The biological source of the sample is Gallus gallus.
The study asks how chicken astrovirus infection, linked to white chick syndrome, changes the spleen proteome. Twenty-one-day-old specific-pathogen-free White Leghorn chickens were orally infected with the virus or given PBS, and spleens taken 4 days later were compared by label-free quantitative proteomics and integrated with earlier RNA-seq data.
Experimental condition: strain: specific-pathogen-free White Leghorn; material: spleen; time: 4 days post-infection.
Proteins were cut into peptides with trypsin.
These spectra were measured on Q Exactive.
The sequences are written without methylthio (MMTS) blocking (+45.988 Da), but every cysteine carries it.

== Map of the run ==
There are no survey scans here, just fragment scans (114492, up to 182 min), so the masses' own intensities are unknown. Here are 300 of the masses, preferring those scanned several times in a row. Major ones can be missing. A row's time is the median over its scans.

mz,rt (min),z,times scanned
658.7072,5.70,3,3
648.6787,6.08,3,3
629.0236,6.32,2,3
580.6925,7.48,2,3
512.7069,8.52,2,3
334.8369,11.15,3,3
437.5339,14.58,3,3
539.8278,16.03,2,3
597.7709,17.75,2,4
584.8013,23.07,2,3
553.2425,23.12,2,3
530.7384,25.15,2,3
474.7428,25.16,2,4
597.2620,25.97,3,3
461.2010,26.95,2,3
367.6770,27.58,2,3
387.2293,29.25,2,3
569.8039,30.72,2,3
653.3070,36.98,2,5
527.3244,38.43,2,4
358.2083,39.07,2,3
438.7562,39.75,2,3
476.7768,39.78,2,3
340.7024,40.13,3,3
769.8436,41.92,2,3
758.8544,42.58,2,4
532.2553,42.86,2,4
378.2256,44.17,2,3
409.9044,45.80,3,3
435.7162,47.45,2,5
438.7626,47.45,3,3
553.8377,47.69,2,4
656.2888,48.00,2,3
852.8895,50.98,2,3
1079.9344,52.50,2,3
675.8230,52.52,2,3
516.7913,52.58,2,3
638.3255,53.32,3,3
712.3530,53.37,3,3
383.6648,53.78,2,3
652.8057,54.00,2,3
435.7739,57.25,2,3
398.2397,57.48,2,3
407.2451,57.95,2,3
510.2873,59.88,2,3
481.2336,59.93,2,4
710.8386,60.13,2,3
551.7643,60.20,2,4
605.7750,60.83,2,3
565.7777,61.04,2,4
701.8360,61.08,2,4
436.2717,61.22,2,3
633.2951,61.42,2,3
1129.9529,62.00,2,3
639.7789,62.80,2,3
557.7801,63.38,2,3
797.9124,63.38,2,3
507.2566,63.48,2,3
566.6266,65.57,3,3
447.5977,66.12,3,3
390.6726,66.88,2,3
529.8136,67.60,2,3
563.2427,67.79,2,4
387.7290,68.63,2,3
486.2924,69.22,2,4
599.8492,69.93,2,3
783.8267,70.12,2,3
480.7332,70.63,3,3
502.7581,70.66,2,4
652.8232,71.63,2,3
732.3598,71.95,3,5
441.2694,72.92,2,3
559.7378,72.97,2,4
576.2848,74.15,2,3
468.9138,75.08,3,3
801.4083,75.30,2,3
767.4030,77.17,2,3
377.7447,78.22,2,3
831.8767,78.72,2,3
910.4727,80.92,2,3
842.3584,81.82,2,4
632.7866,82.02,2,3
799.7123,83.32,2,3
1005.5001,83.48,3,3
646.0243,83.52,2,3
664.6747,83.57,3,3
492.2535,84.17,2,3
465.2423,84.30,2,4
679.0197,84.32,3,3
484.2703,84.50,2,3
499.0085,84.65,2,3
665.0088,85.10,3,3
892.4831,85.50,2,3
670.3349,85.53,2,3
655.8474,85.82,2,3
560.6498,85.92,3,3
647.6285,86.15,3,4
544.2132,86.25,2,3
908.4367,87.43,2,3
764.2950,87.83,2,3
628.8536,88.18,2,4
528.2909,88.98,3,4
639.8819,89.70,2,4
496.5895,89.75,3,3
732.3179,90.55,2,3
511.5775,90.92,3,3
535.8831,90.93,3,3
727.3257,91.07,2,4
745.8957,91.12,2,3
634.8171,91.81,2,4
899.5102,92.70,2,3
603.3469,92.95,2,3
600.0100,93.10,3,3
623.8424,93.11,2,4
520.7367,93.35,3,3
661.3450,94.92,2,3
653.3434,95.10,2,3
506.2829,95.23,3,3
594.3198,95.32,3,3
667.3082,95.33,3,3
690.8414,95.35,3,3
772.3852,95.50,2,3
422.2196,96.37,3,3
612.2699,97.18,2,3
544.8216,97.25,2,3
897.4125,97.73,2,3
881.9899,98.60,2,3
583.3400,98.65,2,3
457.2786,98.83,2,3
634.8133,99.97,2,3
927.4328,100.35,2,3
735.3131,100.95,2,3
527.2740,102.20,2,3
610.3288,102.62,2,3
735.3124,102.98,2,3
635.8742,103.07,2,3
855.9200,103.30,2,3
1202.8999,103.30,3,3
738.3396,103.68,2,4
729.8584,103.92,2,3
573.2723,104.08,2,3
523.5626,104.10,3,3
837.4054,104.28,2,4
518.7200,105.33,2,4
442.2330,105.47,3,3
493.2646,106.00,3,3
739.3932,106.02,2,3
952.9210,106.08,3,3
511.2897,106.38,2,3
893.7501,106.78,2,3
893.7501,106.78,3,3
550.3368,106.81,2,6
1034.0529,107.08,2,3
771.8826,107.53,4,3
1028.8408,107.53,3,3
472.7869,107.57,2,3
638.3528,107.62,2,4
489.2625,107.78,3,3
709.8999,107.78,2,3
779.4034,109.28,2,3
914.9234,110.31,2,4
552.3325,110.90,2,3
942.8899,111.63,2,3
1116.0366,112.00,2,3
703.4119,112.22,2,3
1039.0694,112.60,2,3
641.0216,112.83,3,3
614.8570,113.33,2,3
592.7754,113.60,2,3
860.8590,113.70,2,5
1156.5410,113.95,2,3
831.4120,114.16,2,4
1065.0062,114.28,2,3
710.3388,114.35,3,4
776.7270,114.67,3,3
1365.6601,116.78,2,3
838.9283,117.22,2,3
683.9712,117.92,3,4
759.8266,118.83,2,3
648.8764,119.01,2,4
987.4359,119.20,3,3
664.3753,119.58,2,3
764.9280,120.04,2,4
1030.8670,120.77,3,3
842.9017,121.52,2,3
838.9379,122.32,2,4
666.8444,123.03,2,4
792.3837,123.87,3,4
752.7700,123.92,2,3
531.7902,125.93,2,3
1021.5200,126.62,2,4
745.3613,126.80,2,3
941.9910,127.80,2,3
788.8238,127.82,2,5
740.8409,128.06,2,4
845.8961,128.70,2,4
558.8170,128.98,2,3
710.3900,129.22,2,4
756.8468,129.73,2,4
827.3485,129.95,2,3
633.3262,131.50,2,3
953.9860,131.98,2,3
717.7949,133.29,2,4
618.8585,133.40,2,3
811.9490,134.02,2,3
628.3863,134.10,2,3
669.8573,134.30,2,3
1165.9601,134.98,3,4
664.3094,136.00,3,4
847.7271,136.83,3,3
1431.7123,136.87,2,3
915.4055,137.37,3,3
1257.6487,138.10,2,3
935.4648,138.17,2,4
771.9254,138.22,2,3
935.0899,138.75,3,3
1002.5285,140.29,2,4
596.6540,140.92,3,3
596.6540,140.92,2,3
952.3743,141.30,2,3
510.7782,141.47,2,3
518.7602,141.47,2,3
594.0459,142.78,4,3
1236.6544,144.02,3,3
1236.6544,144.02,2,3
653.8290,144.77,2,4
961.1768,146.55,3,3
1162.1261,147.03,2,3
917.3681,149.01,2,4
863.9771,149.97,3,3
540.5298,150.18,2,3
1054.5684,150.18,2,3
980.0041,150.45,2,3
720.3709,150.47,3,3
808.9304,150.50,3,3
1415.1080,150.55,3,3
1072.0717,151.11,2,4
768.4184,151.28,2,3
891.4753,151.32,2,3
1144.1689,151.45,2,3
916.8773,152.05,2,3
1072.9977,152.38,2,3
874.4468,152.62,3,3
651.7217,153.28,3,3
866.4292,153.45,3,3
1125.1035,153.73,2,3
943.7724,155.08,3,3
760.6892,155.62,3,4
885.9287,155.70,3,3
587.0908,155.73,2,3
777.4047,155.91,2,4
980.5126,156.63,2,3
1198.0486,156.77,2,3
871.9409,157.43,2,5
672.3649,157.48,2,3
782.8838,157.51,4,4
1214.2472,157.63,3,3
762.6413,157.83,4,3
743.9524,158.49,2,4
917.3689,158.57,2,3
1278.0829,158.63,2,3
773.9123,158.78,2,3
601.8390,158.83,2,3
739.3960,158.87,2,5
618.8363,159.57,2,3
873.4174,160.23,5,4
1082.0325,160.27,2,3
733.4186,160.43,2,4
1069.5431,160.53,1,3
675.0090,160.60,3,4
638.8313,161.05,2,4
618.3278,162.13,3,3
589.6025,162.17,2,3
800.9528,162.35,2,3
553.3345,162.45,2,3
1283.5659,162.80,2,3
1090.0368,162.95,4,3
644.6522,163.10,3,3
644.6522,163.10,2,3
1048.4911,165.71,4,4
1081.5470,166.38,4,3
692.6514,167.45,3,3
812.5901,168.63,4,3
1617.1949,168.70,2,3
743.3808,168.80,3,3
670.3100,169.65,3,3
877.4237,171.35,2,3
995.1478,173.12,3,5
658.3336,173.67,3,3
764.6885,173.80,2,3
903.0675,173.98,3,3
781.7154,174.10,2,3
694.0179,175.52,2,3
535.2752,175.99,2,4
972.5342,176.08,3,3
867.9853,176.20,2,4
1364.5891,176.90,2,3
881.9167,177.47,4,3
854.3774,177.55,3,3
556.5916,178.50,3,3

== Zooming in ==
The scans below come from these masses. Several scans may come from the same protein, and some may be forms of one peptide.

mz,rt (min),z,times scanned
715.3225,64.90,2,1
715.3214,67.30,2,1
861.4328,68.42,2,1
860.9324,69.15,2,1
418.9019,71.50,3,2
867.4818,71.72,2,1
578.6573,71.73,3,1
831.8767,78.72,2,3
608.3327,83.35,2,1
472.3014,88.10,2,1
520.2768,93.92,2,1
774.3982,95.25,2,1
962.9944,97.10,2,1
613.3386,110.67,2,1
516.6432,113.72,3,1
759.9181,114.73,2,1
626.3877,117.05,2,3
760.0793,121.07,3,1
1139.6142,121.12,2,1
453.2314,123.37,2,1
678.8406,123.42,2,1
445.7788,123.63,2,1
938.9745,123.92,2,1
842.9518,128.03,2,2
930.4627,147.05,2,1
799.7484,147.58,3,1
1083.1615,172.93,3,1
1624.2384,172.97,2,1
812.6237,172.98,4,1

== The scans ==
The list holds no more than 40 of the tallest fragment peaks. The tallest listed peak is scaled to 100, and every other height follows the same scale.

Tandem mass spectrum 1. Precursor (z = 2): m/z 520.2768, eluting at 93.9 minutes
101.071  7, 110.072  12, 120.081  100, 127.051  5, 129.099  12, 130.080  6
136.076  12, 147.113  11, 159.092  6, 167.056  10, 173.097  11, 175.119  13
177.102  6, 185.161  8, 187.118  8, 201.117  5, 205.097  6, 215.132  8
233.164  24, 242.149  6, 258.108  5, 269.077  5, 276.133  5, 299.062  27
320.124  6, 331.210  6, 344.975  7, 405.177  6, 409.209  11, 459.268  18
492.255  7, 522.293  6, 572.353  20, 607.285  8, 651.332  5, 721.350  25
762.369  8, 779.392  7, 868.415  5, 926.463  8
Best candidate: IFQEIFDK
Match probability: 95%
Runners-up: n/a
Peak identities:
ion	m/z
Q immonium	101.071
F immonium	120.081
y1	147.113
a2	233.164
int FQE	405.177
y3	409.209
y4	522.293
y5	651.332
y6-NH3	762.369
y6	779.392
y7	926.463

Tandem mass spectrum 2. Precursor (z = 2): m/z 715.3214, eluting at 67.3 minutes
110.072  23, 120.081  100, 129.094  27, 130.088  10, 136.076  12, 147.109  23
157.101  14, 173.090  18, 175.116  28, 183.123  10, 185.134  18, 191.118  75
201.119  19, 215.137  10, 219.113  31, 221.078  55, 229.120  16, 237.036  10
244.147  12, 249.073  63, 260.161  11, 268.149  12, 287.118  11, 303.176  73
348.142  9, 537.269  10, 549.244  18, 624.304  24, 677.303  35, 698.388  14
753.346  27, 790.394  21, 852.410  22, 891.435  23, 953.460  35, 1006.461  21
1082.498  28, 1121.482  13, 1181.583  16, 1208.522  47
Best candidate: VCVETVESGTMTK
Match probability: 99%
Runners-up: n/a
Peak identities:
ion	m/z
y1-NH3	130.088
a2	221.078
b2	249.073
b3	348.142
y5	537.269
y6	624.304
b6	677.303
y7	753.346
y8	852.410
y9	953.460
y10	1082.498
y11	1181.583
Probably co-isolated: AFSDDTLQMDQR/2 at m/z 713.82, with b2 219.113, y2 303.176, y4 549.244, y6 790.394, y7 891.435, y8 1006.461, y10 1208.522

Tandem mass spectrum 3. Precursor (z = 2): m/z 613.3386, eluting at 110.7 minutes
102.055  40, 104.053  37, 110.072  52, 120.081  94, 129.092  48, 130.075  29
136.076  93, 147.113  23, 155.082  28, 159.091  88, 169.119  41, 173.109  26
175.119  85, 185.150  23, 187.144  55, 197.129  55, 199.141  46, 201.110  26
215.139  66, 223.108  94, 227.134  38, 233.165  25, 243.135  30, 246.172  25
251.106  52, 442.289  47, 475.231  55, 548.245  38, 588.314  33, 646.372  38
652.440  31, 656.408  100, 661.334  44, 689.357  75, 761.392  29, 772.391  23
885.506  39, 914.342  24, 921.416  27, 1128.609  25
Best candidate: PGWTQPITIGR
Match probability: 99%
Runners-up: n/a
Peak identities:
ion	m/z
b2	155.082
W immonium	159.091
y1	175.119
y6	656.408
y8	885.506
y10	1128.609

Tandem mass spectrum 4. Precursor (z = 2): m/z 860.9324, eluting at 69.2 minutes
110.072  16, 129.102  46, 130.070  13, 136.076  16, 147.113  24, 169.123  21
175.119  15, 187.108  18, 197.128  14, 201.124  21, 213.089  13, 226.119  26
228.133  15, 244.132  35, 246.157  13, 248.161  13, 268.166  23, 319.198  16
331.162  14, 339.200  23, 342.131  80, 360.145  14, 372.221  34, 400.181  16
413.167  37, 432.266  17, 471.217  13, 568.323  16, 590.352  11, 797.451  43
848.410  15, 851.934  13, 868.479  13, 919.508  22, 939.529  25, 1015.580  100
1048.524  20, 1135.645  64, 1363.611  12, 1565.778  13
Best candidate: DKTDDQVTIDSALATK
Match probability: 90%
Runners-up: n/a
Peak identities:
ion	m/z
y1-H2O	129.102
y1	147.113
b2-H2O	226.119
b2	244.132
y2	248.161
y3	319.198
y6	590.352
parent-H2O++	851.934
y9	919.508

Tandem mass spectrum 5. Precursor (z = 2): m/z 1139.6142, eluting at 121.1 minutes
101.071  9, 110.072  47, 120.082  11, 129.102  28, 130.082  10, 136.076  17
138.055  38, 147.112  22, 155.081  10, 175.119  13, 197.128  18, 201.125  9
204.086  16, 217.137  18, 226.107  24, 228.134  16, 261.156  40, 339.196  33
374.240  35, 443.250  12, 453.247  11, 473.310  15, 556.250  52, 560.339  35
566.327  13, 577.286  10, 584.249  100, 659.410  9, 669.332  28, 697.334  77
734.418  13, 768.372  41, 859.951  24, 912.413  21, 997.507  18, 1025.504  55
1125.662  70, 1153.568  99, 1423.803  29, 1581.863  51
Best candidate: MISDHIASGIQPLQNLSVLNK
Match probability: 99%
Runners-up: n/a
Peak identities:
ion	m/z
Q immonium	101.071
H immonium	110.072
y1-H2O	129.102
y1	147.112
int IS	201.125
a2	217.137
int NL	228.134
y2	261.156
y3	374.240
int PLQN	453.247
y4	473.310
y5	560.339
int PLQNL	566.327
b11++	577.286
b5	584.249
b6	697.334
b7	768.372
b16++	859.951
a10	997.507
b10	1025.504
y10	1125.662
b11	1153.568

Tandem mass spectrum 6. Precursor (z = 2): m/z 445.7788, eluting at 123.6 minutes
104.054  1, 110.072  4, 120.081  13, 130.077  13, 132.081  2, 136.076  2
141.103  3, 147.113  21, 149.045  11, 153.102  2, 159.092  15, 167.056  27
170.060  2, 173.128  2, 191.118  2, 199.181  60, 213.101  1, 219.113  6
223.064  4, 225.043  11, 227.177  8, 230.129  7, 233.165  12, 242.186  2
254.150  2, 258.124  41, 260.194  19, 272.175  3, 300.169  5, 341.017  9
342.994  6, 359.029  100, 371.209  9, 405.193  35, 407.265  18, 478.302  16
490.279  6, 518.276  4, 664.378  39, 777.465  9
Best candidate: IIWAFIK
Match probability: 99%
Runners-up: n/a
Peak identities:
ion	m/z
F immonium	120.081
y1	147.113
W immonium	159.092
a2	199.181
b2	227.177
y2-H2O	242.186
y2	260.194
int IWA	371.209
int WAF	405.193
y3	407.265
y4	478.302
int IWAF	518.276
y5	664.378
y6	777.465

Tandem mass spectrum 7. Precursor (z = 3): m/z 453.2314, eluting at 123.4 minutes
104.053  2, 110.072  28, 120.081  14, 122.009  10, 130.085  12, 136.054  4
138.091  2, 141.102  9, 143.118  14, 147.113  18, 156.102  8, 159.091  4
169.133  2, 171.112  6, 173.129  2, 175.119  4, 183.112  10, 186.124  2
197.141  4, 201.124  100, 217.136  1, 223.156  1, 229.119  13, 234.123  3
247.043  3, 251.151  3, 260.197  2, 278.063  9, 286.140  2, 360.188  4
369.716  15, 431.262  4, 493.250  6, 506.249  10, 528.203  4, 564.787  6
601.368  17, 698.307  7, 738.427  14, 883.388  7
Best candidate: DLAGCIHGLANVK selected as M+1
Match probability: 85%
Runners-up: another sequence or form - 15%
Peak identities:
ion	m/z
H immonium	110.072
y1-NH3	130.085
int GL-CO	143.118
y1	147.113
int GL	171.112
a2	201.124
int IH-CO	223.156
b2	229.119
int IH	251.151
int AGC	278.063
y7++	369.716
y4	431.262
y11++	564.787
y6	601.368
y7	738.427

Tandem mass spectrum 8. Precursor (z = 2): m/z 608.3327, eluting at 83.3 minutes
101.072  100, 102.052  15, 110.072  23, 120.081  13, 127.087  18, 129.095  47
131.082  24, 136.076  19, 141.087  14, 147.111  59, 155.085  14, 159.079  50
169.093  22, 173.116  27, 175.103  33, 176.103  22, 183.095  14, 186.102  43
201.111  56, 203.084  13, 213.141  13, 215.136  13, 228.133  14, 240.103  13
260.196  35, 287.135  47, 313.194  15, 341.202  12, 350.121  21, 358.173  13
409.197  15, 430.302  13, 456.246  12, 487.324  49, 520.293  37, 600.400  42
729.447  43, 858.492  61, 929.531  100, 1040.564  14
Best candidate: TGQAEELGGLLK
Match probability: 99%
Runners-up: n/a
Peak identities:
ion	m/z
Q immonium	101.072
a2	131.082
y1	147.111
b2	159.079
int LGG	228.133
y2	260.196
b3	287.135
b4	358.173
y4	430.302
y5	487.324
y10-H2O++	520.293
y6	600.400
y7	729.447
y8	858.492
y9	929.531
y10-NH3	1040.564

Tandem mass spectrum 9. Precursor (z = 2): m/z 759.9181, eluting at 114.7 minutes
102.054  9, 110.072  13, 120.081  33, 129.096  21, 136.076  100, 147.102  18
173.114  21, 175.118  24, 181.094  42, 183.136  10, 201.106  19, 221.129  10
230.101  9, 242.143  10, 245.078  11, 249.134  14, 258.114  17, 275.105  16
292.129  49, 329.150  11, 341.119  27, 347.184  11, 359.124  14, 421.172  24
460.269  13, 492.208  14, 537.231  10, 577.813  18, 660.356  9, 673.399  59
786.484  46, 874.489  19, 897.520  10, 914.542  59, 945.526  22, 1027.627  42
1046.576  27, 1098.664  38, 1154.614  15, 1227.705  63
Best candidate: YQEALQLGSQLLR
Match probability: 99%
Runners-up: n/a
Peak identities:
ion	m/z
E immonium	102.054
Y immonium	136.076
y1	175.118
b2-NH3	275.105
b2	292.129
b3	421.172
b4	492.208
y6	673.399
y7	786.484
y8-NH3	897.520
y8	914.542
y9	1027.627
y10	1098.664
y11	1227.705
Probably co-isolated: EGGDLTALTAELAEK/2 at m/z 759.39, with y6 660.356, y8 874.489, y9 945.526, y10 1046.576

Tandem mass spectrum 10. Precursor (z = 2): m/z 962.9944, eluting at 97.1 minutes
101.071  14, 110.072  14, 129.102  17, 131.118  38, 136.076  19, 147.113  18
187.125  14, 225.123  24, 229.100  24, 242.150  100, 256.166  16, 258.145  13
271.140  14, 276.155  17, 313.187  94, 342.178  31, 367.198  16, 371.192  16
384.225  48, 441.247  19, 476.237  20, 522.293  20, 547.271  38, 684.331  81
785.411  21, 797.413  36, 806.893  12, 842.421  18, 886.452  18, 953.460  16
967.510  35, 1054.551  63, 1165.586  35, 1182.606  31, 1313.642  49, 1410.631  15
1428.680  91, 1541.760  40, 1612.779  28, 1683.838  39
Best candidate: LQAALDMQSGIIHAAEEK
Match probability: 99%
Runners-up: n/a
Peak identities:
ion	m/z
Q immonium	101.071
H immonium	110.072
y1-H2O	129.102
y1	147.113
b2-NH3	225.123
b2	242.150
int AAL	256.166
y2-H2O	258.145
int QAA	271.140
y2	276.155
b3	313.187
b4-NH3	367.198
int AALD	371.192
b4	384.225
y4	476.237
y5	547.271
y6	684.331
y7	797.413
y15++	806.893
y16++	842.421
y9	967.510
y10	1054.551
y11-NH3	1165.586
y11	1182.606
y12	1313.642
y13	1428.680
y14	1541.760
y15	1612.779
y16	1683.838

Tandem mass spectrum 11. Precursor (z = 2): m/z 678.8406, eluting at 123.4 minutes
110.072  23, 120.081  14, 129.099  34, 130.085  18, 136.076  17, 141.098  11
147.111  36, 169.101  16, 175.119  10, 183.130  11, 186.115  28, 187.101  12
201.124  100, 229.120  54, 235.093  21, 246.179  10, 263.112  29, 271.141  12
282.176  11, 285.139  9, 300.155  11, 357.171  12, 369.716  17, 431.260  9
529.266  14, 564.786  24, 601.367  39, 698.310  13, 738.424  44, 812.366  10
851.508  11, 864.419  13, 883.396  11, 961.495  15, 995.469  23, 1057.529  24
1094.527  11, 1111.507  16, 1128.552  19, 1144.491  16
Best candidate: DLAGCIHGLANVK
Match probability: 99%
Runners-up: n/a
Peak identities:
ion	m/z
H immonium	110.072
y1-NH3	130.085
y1	147.111
a2	201.124
b2	229.120
y2	246.179
b3	300.155
b4	357.171
y7++	369.716
y4	431.260
y10++	529.266
y11++	564.786
y6	601.367
y7	738.424
y8	851.508
y10	1057.529
b11	1111.507
y11	1128.552

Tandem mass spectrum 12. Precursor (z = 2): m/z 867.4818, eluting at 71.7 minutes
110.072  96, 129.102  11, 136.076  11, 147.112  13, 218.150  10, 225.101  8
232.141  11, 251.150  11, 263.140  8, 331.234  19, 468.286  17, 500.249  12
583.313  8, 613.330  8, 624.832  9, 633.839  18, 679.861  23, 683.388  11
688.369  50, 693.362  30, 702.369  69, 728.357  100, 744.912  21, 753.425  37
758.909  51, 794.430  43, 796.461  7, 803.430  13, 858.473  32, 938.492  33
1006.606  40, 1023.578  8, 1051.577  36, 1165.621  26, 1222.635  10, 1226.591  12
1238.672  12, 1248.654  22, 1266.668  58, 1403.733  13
Best candidate: VELRDDPIINTHLAK
Match probability: 99%
Runners-up: n/a
Peak identities:
ion	m/z
H immonium	110.072
y1-H2O	129.102
y1	147.112
y2	218.150
int HL	251.150
y3	331.234
y4	468.286
int LRDD	500.249
b10++	583.313
b5	613.330
b11-H2O++	624.832
b11++	633.839
y6	683.388
y12-NH3++	688.369
b12-H2O++	693.362
b12++	702.369
b6	728.357
y13-NH3++	744.912
y13++	753.425
b13++	758.909
b14++	794.430
y7	796.461
parent-H2O++	858.473
b8	938.492
y9	1006.606
a9	1023.578
b9	1051.577
b10	1165.621
a11	1238.672
b11-H2O	1248.654
b11	1266.668
b12	1403.733

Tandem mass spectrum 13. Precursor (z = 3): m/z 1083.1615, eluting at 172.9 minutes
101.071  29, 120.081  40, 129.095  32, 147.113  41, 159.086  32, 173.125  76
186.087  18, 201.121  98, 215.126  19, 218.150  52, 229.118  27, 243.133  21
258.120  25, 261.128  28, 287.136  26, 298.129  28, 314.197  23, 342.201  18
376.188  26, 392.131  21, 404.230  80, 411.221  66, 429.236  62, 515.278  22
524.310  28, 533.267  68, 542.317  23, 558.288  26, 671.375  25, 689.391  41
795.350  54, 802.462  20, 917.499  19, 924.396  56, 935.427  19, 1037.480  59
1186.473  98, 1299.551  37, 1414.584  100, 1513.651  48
Best candidate: SLLDLFLDMEAATGQEVDLCLECIEWAK
Match probability: 99%
Runners-up: n/a
Peak identities:
ion	m/z
Q immonium	101.071
F immonium	120.081
y1	147.113
int GQ	186.087
b2	201.121
y2	218.150
int LD	229.118
int LE	243.133
int TGQ	287.136
int LLD	342.201
int DLF	376.188
int CLE	392.131
y3	404.230
b4-H2O	411.221
b4	429.236
b5-H2O	524.310
y4	533.267
b5	542.317
b6-H2O	671.375
b6	689.391
y6	795.350
b7	802.462
b8	917.499
y7	924.396
y8	1037.480
y9	1186.473
y10	1299.551
y11	1414.584
y12	1513.651

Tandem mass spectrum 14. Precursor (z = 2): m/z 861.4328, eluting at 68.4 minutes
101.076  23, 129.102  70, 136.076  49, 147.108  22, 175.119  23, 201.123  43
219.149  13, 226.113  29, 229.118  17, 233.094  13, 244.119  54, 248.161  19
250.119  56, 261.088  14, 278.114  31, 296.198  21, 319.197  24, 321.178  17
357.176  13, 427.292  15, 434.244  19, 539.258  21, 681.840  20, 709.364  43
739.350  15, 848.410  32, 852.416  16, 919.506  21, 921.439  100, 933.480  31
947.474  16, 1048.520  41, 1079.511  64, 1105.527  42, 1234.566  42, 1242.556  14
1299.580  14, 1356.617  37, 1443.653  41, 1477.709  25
Best candidate: DKTDDQVTIDSALATK selected as M+1
Match probability: 70%
Runners-up: another sequence or form - 30%
Peak identities:
ion	m/z
y1-H2O	129.102
y2	248.161
y3	319.197
parent-NH3++	852.416
y9	919.506
y14	1477.709

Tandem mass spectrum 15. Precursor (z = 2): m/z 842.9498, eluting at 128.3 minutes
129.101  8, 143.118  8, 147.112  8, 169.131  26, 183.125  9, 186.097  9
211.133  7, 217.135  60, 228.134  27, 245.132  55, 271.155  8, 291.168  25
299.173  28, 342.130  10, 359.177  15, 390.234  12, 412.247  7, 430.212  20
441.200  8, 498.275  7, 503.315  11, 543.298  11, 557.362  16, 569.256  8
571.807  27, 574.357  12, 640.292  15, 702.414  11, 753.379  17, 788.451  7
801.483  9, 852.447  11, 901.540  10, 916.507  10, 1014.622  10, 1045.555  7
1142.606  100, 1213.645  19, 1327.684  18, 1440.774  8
Best candidate: IMLNAPEDVQALVSGK
Match probability: 99%
Runners-up: n/a
Peak identities:
ion	m/z
y1-H2O	129.101
y1	147.112
a2	217.135
int LN	228.134
b2	245.132
y3	291.168
int LNA	299.173
int PED	342.130
int MLN	359.177
y4	390.234
int MLNA	430.212
int PEDV	441.200
y5	503.315
b5	543.298
int PEDVQ	569.256
y11++	571.807
y6	574.357
int PEDVQA	640.292
y7	702.414
y8	801.483
y9	916.507
y10	1045.555
y11	1142.606
y12	1213.645
y13	1327.684
y14	1440.774

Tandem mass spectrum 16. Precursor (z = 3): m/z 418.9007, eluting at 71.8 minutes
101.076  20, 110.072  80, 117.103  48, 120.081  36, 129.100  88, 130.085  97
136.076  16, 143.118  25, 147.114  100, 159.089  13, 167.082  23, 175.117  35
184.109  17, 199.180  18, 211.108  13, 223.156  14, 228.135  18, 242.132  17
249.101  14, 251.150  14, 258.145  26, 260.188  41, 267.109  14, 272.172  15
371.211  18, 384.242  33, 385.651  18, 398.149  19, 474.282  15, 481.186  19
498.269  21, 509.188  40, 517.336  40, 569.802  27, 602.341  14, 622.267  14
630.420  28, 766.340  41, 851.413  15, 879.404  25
Best candidate: VQMEHISGLIK
Match probability: 99%
Runners-up: n/a
Peak identities:
ion	m/z
H immonium	110.072
y1-NH3	130.085
y1	147.114
b2-NH3	211.108
b2	228.135
int ISG	258.145
y7++	384.242
int MEH	398.149
y5	517.336
y10-NH3++	569.802
y6	630.420

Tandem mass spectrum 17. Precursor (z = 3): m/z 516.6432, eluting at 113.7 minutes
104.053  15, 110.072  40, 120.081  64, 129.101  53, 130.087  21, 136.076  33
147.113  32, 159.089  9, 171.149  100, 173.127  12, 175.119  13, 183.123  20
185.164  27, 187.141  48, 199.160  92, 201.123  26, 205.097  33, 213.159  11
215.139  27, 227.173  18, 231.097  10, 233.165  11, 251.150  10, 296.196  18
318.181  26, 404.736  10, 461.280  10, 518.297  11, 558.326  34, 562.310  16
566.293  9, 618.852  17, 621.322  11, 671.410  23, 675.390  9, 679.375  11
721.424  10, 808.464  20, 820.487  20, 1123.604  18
Best candidate: VVLLSDIHLGPTVGK
Match probability: 99%
Runners-up: n/a
Peak identities:
ion	m/z
H immonium	110.072
y1-H2O	129.101
y1-NH3	130.087
y1	147.113
a2	171.149
y8++	404.736
y9++	461.280
y6	558.326
y11++	562.310
y12++	618.852
y7	671.410
y13++	675.390
y8	808.464
y11	1123.604

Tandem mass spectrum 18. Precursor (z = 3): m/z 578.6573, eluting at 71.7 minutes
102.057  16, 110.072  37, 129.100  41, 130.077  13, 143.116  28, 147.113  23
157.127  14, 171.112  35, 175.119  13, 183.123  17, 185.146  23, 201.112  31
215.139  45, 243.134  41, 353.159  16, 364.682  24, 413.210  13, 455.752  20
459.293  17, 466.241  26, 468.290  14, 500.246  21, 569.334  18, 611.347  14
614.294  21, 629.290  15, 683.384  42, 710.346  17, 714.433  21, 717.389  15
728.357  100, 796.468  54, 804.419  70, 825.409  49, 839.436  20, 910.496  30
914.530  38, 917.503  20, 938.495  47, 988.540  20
The same neutral mass as scan 12, at another charge and at about the same time. The peaks in common include scan 12's b6, b8, y1, y4, y6 and y7.
Best candidate: VELRDDPIINTHLAK
Match probability: 99%
Runners-up: n/a
Peak identities:
ion	m/z
H immonium	110.072
y1	147.113
int NTH	353.159
b6++	364.682
b7++	413.210
int INTH	466.241
y4	468.290
int LRDD	500.246
y5	569.334
y6	683.384
b6-H2O	710.346
b6	728.357
y7	796.468
b7	825.409
a8	910.496
b8	938.495

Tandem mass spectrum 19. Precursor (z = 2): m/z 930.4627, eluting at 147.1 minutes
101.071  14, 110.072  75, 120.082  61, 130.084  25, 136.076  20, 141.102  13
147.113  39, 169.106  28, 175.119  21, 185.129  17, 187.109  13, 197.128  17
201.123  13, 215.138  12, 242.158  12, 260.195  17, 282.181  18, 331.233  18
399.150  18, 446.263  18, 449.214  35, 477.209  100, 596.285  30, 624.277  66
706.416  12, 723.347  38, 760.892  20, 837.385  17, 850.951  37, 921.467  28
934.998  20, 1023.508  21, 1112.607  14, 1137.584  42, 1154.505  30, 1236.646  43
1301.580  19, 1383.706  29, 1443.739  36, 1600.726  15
Best candidate: LN(-nh3)EHFVNTTDFLDAIK
Match probability: 70%
Runners-up: another sequence or form - 30%
Peak identities:
ion	m/z
H immonium	110.072
F immonium	120.082
y1-NH3	130.084
y1	147.113
int AI	185.129
y2	260.195
y3	331.233
y4	446.263
a4	449.214
b4	477.209
a5	596.285
b5	624.277
y6	706.416
b6	723.347
y13++	760.892
b7	837.385
parent-H2O++	921.467
y10	1137.584
b10	1154.505
y11	1236.646
b11	1301.580
y12	1383.706
b14	1600.726

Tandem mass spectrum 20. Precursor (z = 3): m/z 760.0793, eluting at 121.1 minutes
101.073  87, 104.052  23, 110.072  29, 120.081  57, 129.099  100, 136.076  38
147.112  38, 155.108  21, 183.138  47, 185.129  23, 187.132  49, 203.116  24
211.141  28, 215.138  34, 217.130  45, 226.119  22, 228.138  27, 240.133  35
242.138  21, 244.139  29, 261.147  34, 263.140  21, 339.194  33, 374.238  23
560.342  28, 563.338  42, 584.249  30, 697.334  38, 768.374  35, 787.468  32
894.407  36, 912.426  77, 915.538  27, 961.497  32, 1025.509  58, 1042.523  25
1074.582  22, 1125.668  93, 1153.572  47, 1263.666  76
The same neutral mass as scan 5, at another charge and at about the same time. The peaks in common include that scan's b6, b7, b10, b11, y1, y3, y5 and y10.
Best candidate: MISDHIASGIQPLQNLSVLNK
Match probability: 99%
Runners-up: n/a
Peak identities:
ion	m/z
M immonium	104.052
H immonium	110.072
y1	147.112
int IA	185.129
int QP	226.119
y3	374.238
y5	560.342
y10++	563.338
b5	584.249
b6	697.334
b7	768.374
y7	787.468
b9-H2O	894.407
b9	912.426
y8	915.538
b10	1025.509
y10	1125.668
b11	1153.572

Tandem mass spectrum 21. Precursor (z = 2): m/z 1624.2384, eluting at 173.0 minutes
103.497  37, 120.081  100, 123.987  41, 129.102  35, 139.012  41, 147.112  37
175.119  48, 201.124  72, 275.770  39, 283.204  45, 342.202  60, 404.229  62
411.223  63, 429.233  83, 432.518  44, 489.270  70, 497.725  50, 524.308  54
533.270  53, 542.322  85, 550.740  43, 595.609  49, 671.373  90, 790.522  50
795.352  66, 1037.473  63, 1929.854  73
Same neutral mass as scan 13, at another charge and at about the same time. Recurring here: scan 13's b2, b4, b5, y1, y3, y4, y6 and y8.
Best candidate: SLLDLFLDMEAATGQEVDLCLECIEWAK
Match probability: 90%
Runners-up: n/a
Peak identities:
ion	m/z
F immonium	120.081
y1-H2O	129.102
y1	147.112
b2	201.124
int LLD	342.202
y3	404.229
b4-H2O	411.223
b4	429.233
int LDLF	489.270
b5-H2O	524.308
y4	533.270
b5	542.322
b6-H2O	671.373
y6	795.352
y8	1037.473

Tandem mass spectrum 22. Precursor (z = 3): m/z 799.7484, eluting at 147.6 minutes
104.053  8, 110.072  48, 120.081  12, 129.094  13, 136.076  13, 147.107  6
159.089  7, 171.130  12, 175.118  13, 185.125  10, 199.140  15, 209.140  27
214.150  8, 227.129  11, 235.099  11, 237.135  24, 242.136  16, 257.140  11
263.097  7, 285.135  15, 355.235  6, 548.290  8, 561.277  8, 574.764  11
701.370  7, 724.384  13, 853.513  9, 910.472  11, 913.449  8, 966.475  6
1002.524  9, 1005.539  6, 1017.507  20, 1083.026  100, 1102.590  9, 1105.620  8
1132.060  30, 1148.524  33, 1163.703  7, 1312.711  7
Best candidate: QLLLQNDPTLLPEVCLHYNK
Match probability: 60%
Runners-up: another sequence or form - 40%
Peak identities:
ion	m/z
H immonium	110.072
Y immonium	136.076
b3	355.235
y4	561.277
y9++	574.764
b9-H2O	1005.539
y9	1148.524

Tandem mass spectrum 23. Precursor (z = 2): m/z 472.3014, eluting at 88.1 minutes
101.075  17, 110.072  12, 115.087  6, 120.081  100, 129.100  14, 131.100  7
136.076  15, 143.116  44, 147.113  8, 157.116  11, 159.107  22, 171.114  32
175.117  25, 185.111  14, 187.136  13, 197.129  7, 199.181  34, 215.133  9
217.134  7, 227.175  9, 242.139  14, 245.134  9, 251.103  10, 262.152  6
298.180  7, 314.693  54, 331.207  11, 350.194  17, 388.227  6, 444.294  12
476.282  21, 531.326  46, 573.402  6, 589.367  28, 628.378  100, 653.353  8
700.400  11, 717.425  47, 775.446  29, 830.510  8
Best candidate: LLTQLLSR
Match probability: 70%
Runners-up: another sequence or form - 30%
Peak identities:
ion	m/z
y1	175.117
a2	199.181
b2	227.175
y2	262.152
y6-NH3	700.400
y6	717.425
y7	830.510

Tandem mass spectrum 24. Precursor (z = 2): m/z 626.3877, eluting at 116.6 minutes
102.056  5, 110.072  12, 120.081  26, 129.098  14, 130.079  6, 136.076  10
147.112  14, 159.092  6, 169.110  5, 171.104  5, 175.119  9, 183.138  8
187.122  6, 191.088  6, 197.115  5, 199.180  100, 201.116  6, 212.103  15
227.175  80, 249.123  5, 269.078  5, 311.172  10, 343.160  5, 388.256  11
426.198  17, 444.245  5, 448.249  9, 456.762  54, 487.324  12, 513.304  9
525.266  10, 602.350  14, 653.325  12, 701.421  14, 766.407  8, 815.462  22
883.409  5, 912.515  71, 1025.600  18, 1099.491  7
Best candidate: LILPNVDVQLK
Match probability: 99%
Runners-up: n/a
Peak identities:
ion	m/z
y1	147.112
a2	199.180
int PN	212.103
b2	227.175
int PNV	311.172
int DVQ	343.160
y3	388.256
int PNVD	426.198
y8-NH3++	448.249
y8++	456.762
y4	487.324
y9++	513.304
int PNVDV	525.266
y5	602.350
int PNVDVQ	653.325
y6	701.421
y7	815.462
y8	912.515
y9	1025.600

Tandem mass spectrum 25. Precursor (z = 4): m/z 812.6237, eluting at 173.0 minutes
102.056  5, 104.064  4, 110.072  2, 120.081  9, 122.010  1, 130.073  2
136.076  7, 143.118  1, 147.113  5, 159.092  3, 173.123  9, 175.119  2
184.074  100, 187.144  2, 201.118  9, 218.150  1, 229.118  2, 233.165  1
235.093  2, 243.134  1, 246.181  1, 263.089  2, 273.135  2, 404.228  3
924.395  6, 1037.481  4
The same neutral mass as scan 13, at another charge and at about the same time. Recurring here: that scan's y1, y2, y3, y7 and y8.
Best candidate: SLLDLFLDMEAATGQEVDLCLECIEWAK
Match probability: 60%
Runners-up: another sequence or form - 40%
Peak identities:
ion	m/z
E immonium	102.056
F immonium	120.081
y1	147.113
W immonium	159.092
y2	218.150
y3	404.228
y7	924.395
y8	1037.481

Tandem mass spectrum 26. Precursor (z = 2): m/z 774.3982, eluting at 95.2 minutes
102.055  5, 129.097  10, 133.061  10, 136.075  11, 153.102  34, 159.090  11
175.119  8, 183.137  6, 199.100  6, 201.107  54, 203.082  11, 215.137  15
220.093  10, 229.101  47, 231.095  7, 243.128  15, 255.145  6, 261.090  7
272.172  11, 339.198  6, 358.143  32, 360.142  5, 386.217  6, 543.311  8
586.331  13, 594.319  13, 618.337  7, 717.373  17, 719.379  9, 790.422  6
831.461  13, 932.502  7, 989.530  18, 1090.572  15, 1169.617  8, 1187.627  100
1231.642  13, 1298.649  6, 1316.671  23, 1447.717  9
Best candidate: WQAQELATPGAFAR selected as M+2
Match probability: 80%
Runners-up: another sequence or form - 20%
Peak identities:
ion	m/z
E immonium	102.055
W immonium	159.090
y1	175.119
y6	618.337
y7	719.379
y8	790.422
y12	1231.642

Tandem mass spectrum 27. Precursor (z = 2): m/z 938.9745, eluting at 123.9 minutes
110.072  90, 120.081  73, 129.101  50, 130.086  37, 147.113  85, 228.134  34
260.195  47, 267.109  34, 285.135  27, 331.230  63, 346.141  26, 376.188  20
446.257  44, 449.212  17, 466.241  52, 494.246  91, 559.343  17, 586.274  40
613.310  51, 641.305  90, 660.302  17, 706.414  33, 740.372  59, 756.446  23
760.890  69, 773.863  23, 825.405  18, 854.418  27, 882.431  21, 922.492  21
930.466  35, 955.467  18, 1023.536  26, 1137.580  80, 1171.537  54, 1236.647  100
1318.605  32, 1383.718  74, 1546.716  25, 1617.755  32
Best candidate: LNEHFVNTTDFLDAIK
Match probability: 99%
Runners-up: n/a
Peak identities:
ion	m/z
H immonium	110.072
F immonium	120.081
y1-H2O	129.101
y1-NH3	130.086
y1	147.113
b2	228.134
y2	260.195
int EH	267.109
int HF	285.135
y3	331.230
int DFL	376.188
y4	446.257
y5	559.343
b10++	586.274
a5	613.310
b5	641.305
y6	706.414
b6	740.372
y13++	760.890
b13++	773.863
y14++	825.405
b7	854.418
y15++	882.431
y8	922.492
parent-NH3++	930.466
b8	955.467
y9	1023.536
y10	1137.580
b10	1171.537
y11	1236.647
b11	1318.605
y12	1383.718
b13	1546.716
b14	1617.755

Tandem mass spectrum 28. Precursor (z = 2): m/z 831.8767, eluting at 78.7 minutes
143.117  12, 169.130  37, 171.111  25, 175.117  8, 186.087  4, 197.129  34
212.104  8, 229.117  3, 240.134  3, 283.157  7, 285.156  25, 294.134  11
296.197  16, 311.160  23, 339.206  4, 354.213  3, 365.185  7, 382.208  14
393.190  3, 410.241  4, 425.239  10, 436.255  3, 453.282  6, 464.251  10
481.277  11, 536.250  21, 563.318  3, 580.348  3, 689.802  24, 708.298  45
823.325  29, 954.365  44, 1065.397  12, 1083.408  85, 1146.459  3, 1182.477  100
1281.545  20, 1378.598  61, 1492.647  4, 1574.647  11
Best candidate: VANPVVEMDGDEMTR
Match probability: 99%
Runners-up: n/a
Peak identities:
ion	m/z
a2	143.117
b2	171.111
y1	175.117
int AN	186.087
int PV	197.129
int NP	212.104
int VE	229.117
b3	285.156
int PVV	296.197
a4	354.213
b4-NH3	365.185
b4	382.208
int NPVV	410.241
int PVVE	425.239
a5	453.282
b5-NH3	464.251
b5	481.277
y4	536.250
b6-NH3	563.318
b6	580.348
y12++	689.802
y6	708.298
y7	823.325
y8	954.365
y9-H2O	1065.397
y9	1083.408
y10	1182.477
y11	1281.545
y12	1378.598
y13	1492.647

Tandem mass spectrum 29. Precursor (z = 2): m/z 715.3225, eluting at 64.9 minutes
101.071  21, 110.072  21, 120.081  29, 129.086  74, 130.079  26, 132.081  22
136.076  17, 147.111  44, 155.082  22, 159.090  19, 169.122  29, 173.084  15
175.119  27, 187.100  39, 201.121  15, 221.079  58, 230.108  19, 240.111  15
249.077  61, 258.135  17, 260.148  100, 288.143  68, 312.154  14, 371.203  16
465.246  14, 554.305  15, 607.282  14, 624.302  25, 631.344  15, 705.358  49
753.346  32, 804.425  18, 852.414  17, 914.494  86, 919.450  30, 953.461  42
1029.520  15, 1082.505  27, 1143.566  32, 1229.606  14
The same precursor as scan 2, but 2 min earlier. The peaks in common include that scan's y6, y7, y8, y9 and y10.
Best candidate: VCVETVESGTMTK
Match probability: 99%
Runners-up: n/a
Peak identities:
ion	m/z
y1	147.111
a2	221.079
y6-NH3	607.282
y6	624.302
y7	753.346
y8	852.414
y9	953.461
y10	1082.505

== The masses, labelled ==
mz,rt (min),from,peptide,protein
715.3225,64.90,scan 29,VCVETVESGTMTK,Isocitrate dehydrogenase [NADP] (Q5ZL82)
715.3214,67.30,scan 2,VCVETVESGTMTK,Isocitrate dehydrogenase [NADP] (Q5ZL82)
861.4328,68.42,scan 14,DKTDDQVTIDSALATK selected as M+1 (uncertain),"Isocitrate dehydrogenase [NADP] (Q5ZL82), if the peptide is right"
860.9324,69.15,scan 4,DKTDDQVTIDSALATK,Isocitrate dehydrogenase [NADP] (Q5ZL82)
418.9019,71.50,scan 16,VQMEHISGLIK,PSMD11
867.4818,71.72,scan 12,VELRDDPIINTHLAK,PSMD11
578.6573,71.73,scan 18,VELRDDPIINTHLAK,PSMD11
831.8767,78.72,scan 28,VANPVVEMDGDEMTR,Isocitrate dehydrogenase [NADP] (Q5ZL82)
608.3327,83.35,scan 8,TGQAEELGGLLK,PSMD11
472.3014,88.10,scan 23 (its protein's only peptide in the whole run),LLTQLLSR (uncertain),"KYNU, if the peptide is right (rests on one peptide)"
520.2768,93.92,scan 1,IFQEIFDK,Isocitrate dehydrogenase [NADP] (Q5ZL82)
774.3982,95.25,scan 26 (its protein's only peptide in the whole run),WQAQELATPGAFAR selected as M+2 (uncertain),"SIRT5, if the peptide is right (rests on one peptide)"
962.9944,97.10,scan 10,LQAALDMQSGIIHAAEEK,PSMD11
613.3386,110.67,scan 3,PGWTQPITIGR,Isocitrate dehydrogenase [NADP] (Q5ZL82)
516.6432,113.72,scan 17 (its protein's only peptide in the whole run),VVLLSDIHLGPTVGK,TMPPE (rests on one peptide)
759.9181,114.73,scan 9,YQEALQLGSQLLR,PSMD11
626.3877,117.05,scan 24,LILPNVDVQLK,Isocitrate dehydrogenase [NADP] (Q5ZL82)
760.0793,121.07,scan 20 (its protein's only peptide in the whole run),MISDHIASGIQPLQNLSVLNK,GSTZ1 (rests on one peptide)
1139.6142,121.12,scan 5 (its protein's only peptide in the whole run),MISDHIASGIQPLQNLSVLNK,GSTZ1 (rests on one peptide)
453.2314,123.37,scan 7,DLAGCIHGLANVK selected as M+1,Isocitrate dehydrogenase [NADP] (Q5ZL82)
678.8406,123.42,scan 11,DLAGCIHGLANVK,Isocitrate dehydrogenase [NADP] (Q5ZL82)
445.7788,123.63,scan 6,IIWAFIK,Isocitrate dehydrogenase [NADP] (Q5ZL82)
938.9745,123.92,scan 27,LNEHFVNTTDFLDAIK,Isocitrate dehydrogenase [NADP] (Q5ZL82)
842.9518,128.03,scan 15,IMLNAPEDVQALVSGK,PSMD11
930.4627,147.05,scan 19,LN(-nh3)EHFVNTTDFLDAIK (uncertain),"Isocitrate dehydrogenase [NADP] (Q5ZL82), if the peptide is right"
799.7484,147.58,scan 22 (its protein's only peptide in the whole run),QLLLQNDPTLLPEVCLHYNK (uncertain),"PARP12, if the peptide is right (rests on one peptide)"
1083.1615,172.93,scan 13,SLLDLFLDMEAATGQEVDLCLECIEWAK,PSMD11
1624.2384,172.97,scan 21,SLLDLFLDMEAATGQEVDLCLECIEWAK,PSMD11
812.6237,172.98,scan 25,SLLDLFLDMEAATGQEVDLCLECIEWAK (uncertain),"PSMD11, if the peptide is right"

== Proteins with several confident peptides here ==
- Scans 1, 2, 3, 4, 6, 7, 11, 24, 27, 28 and 29: 9 peptides of Isocitrate dehydrogenase [NADP] (RCJMB04_7e11, Q5ZL82). These scans cover residues 46-67, 70-80, 90-105, 162-172, 265-272 and 401-442 of its 452 residues. Scans 14 and 19 may belong here too.
- Scans 8, 9, 10, 12, 13, 15, 16, 18 and 21: 7 peptides of Proteasome 26S subunit, non-ATPase 11 (PSMD11, A0A8V0ZY42). These scans cover residues 110-121, 141-168, 193-205, 256-273, 309-324, 361-375 and 395-405 of its 472 residues. Scan 25 may belong here too.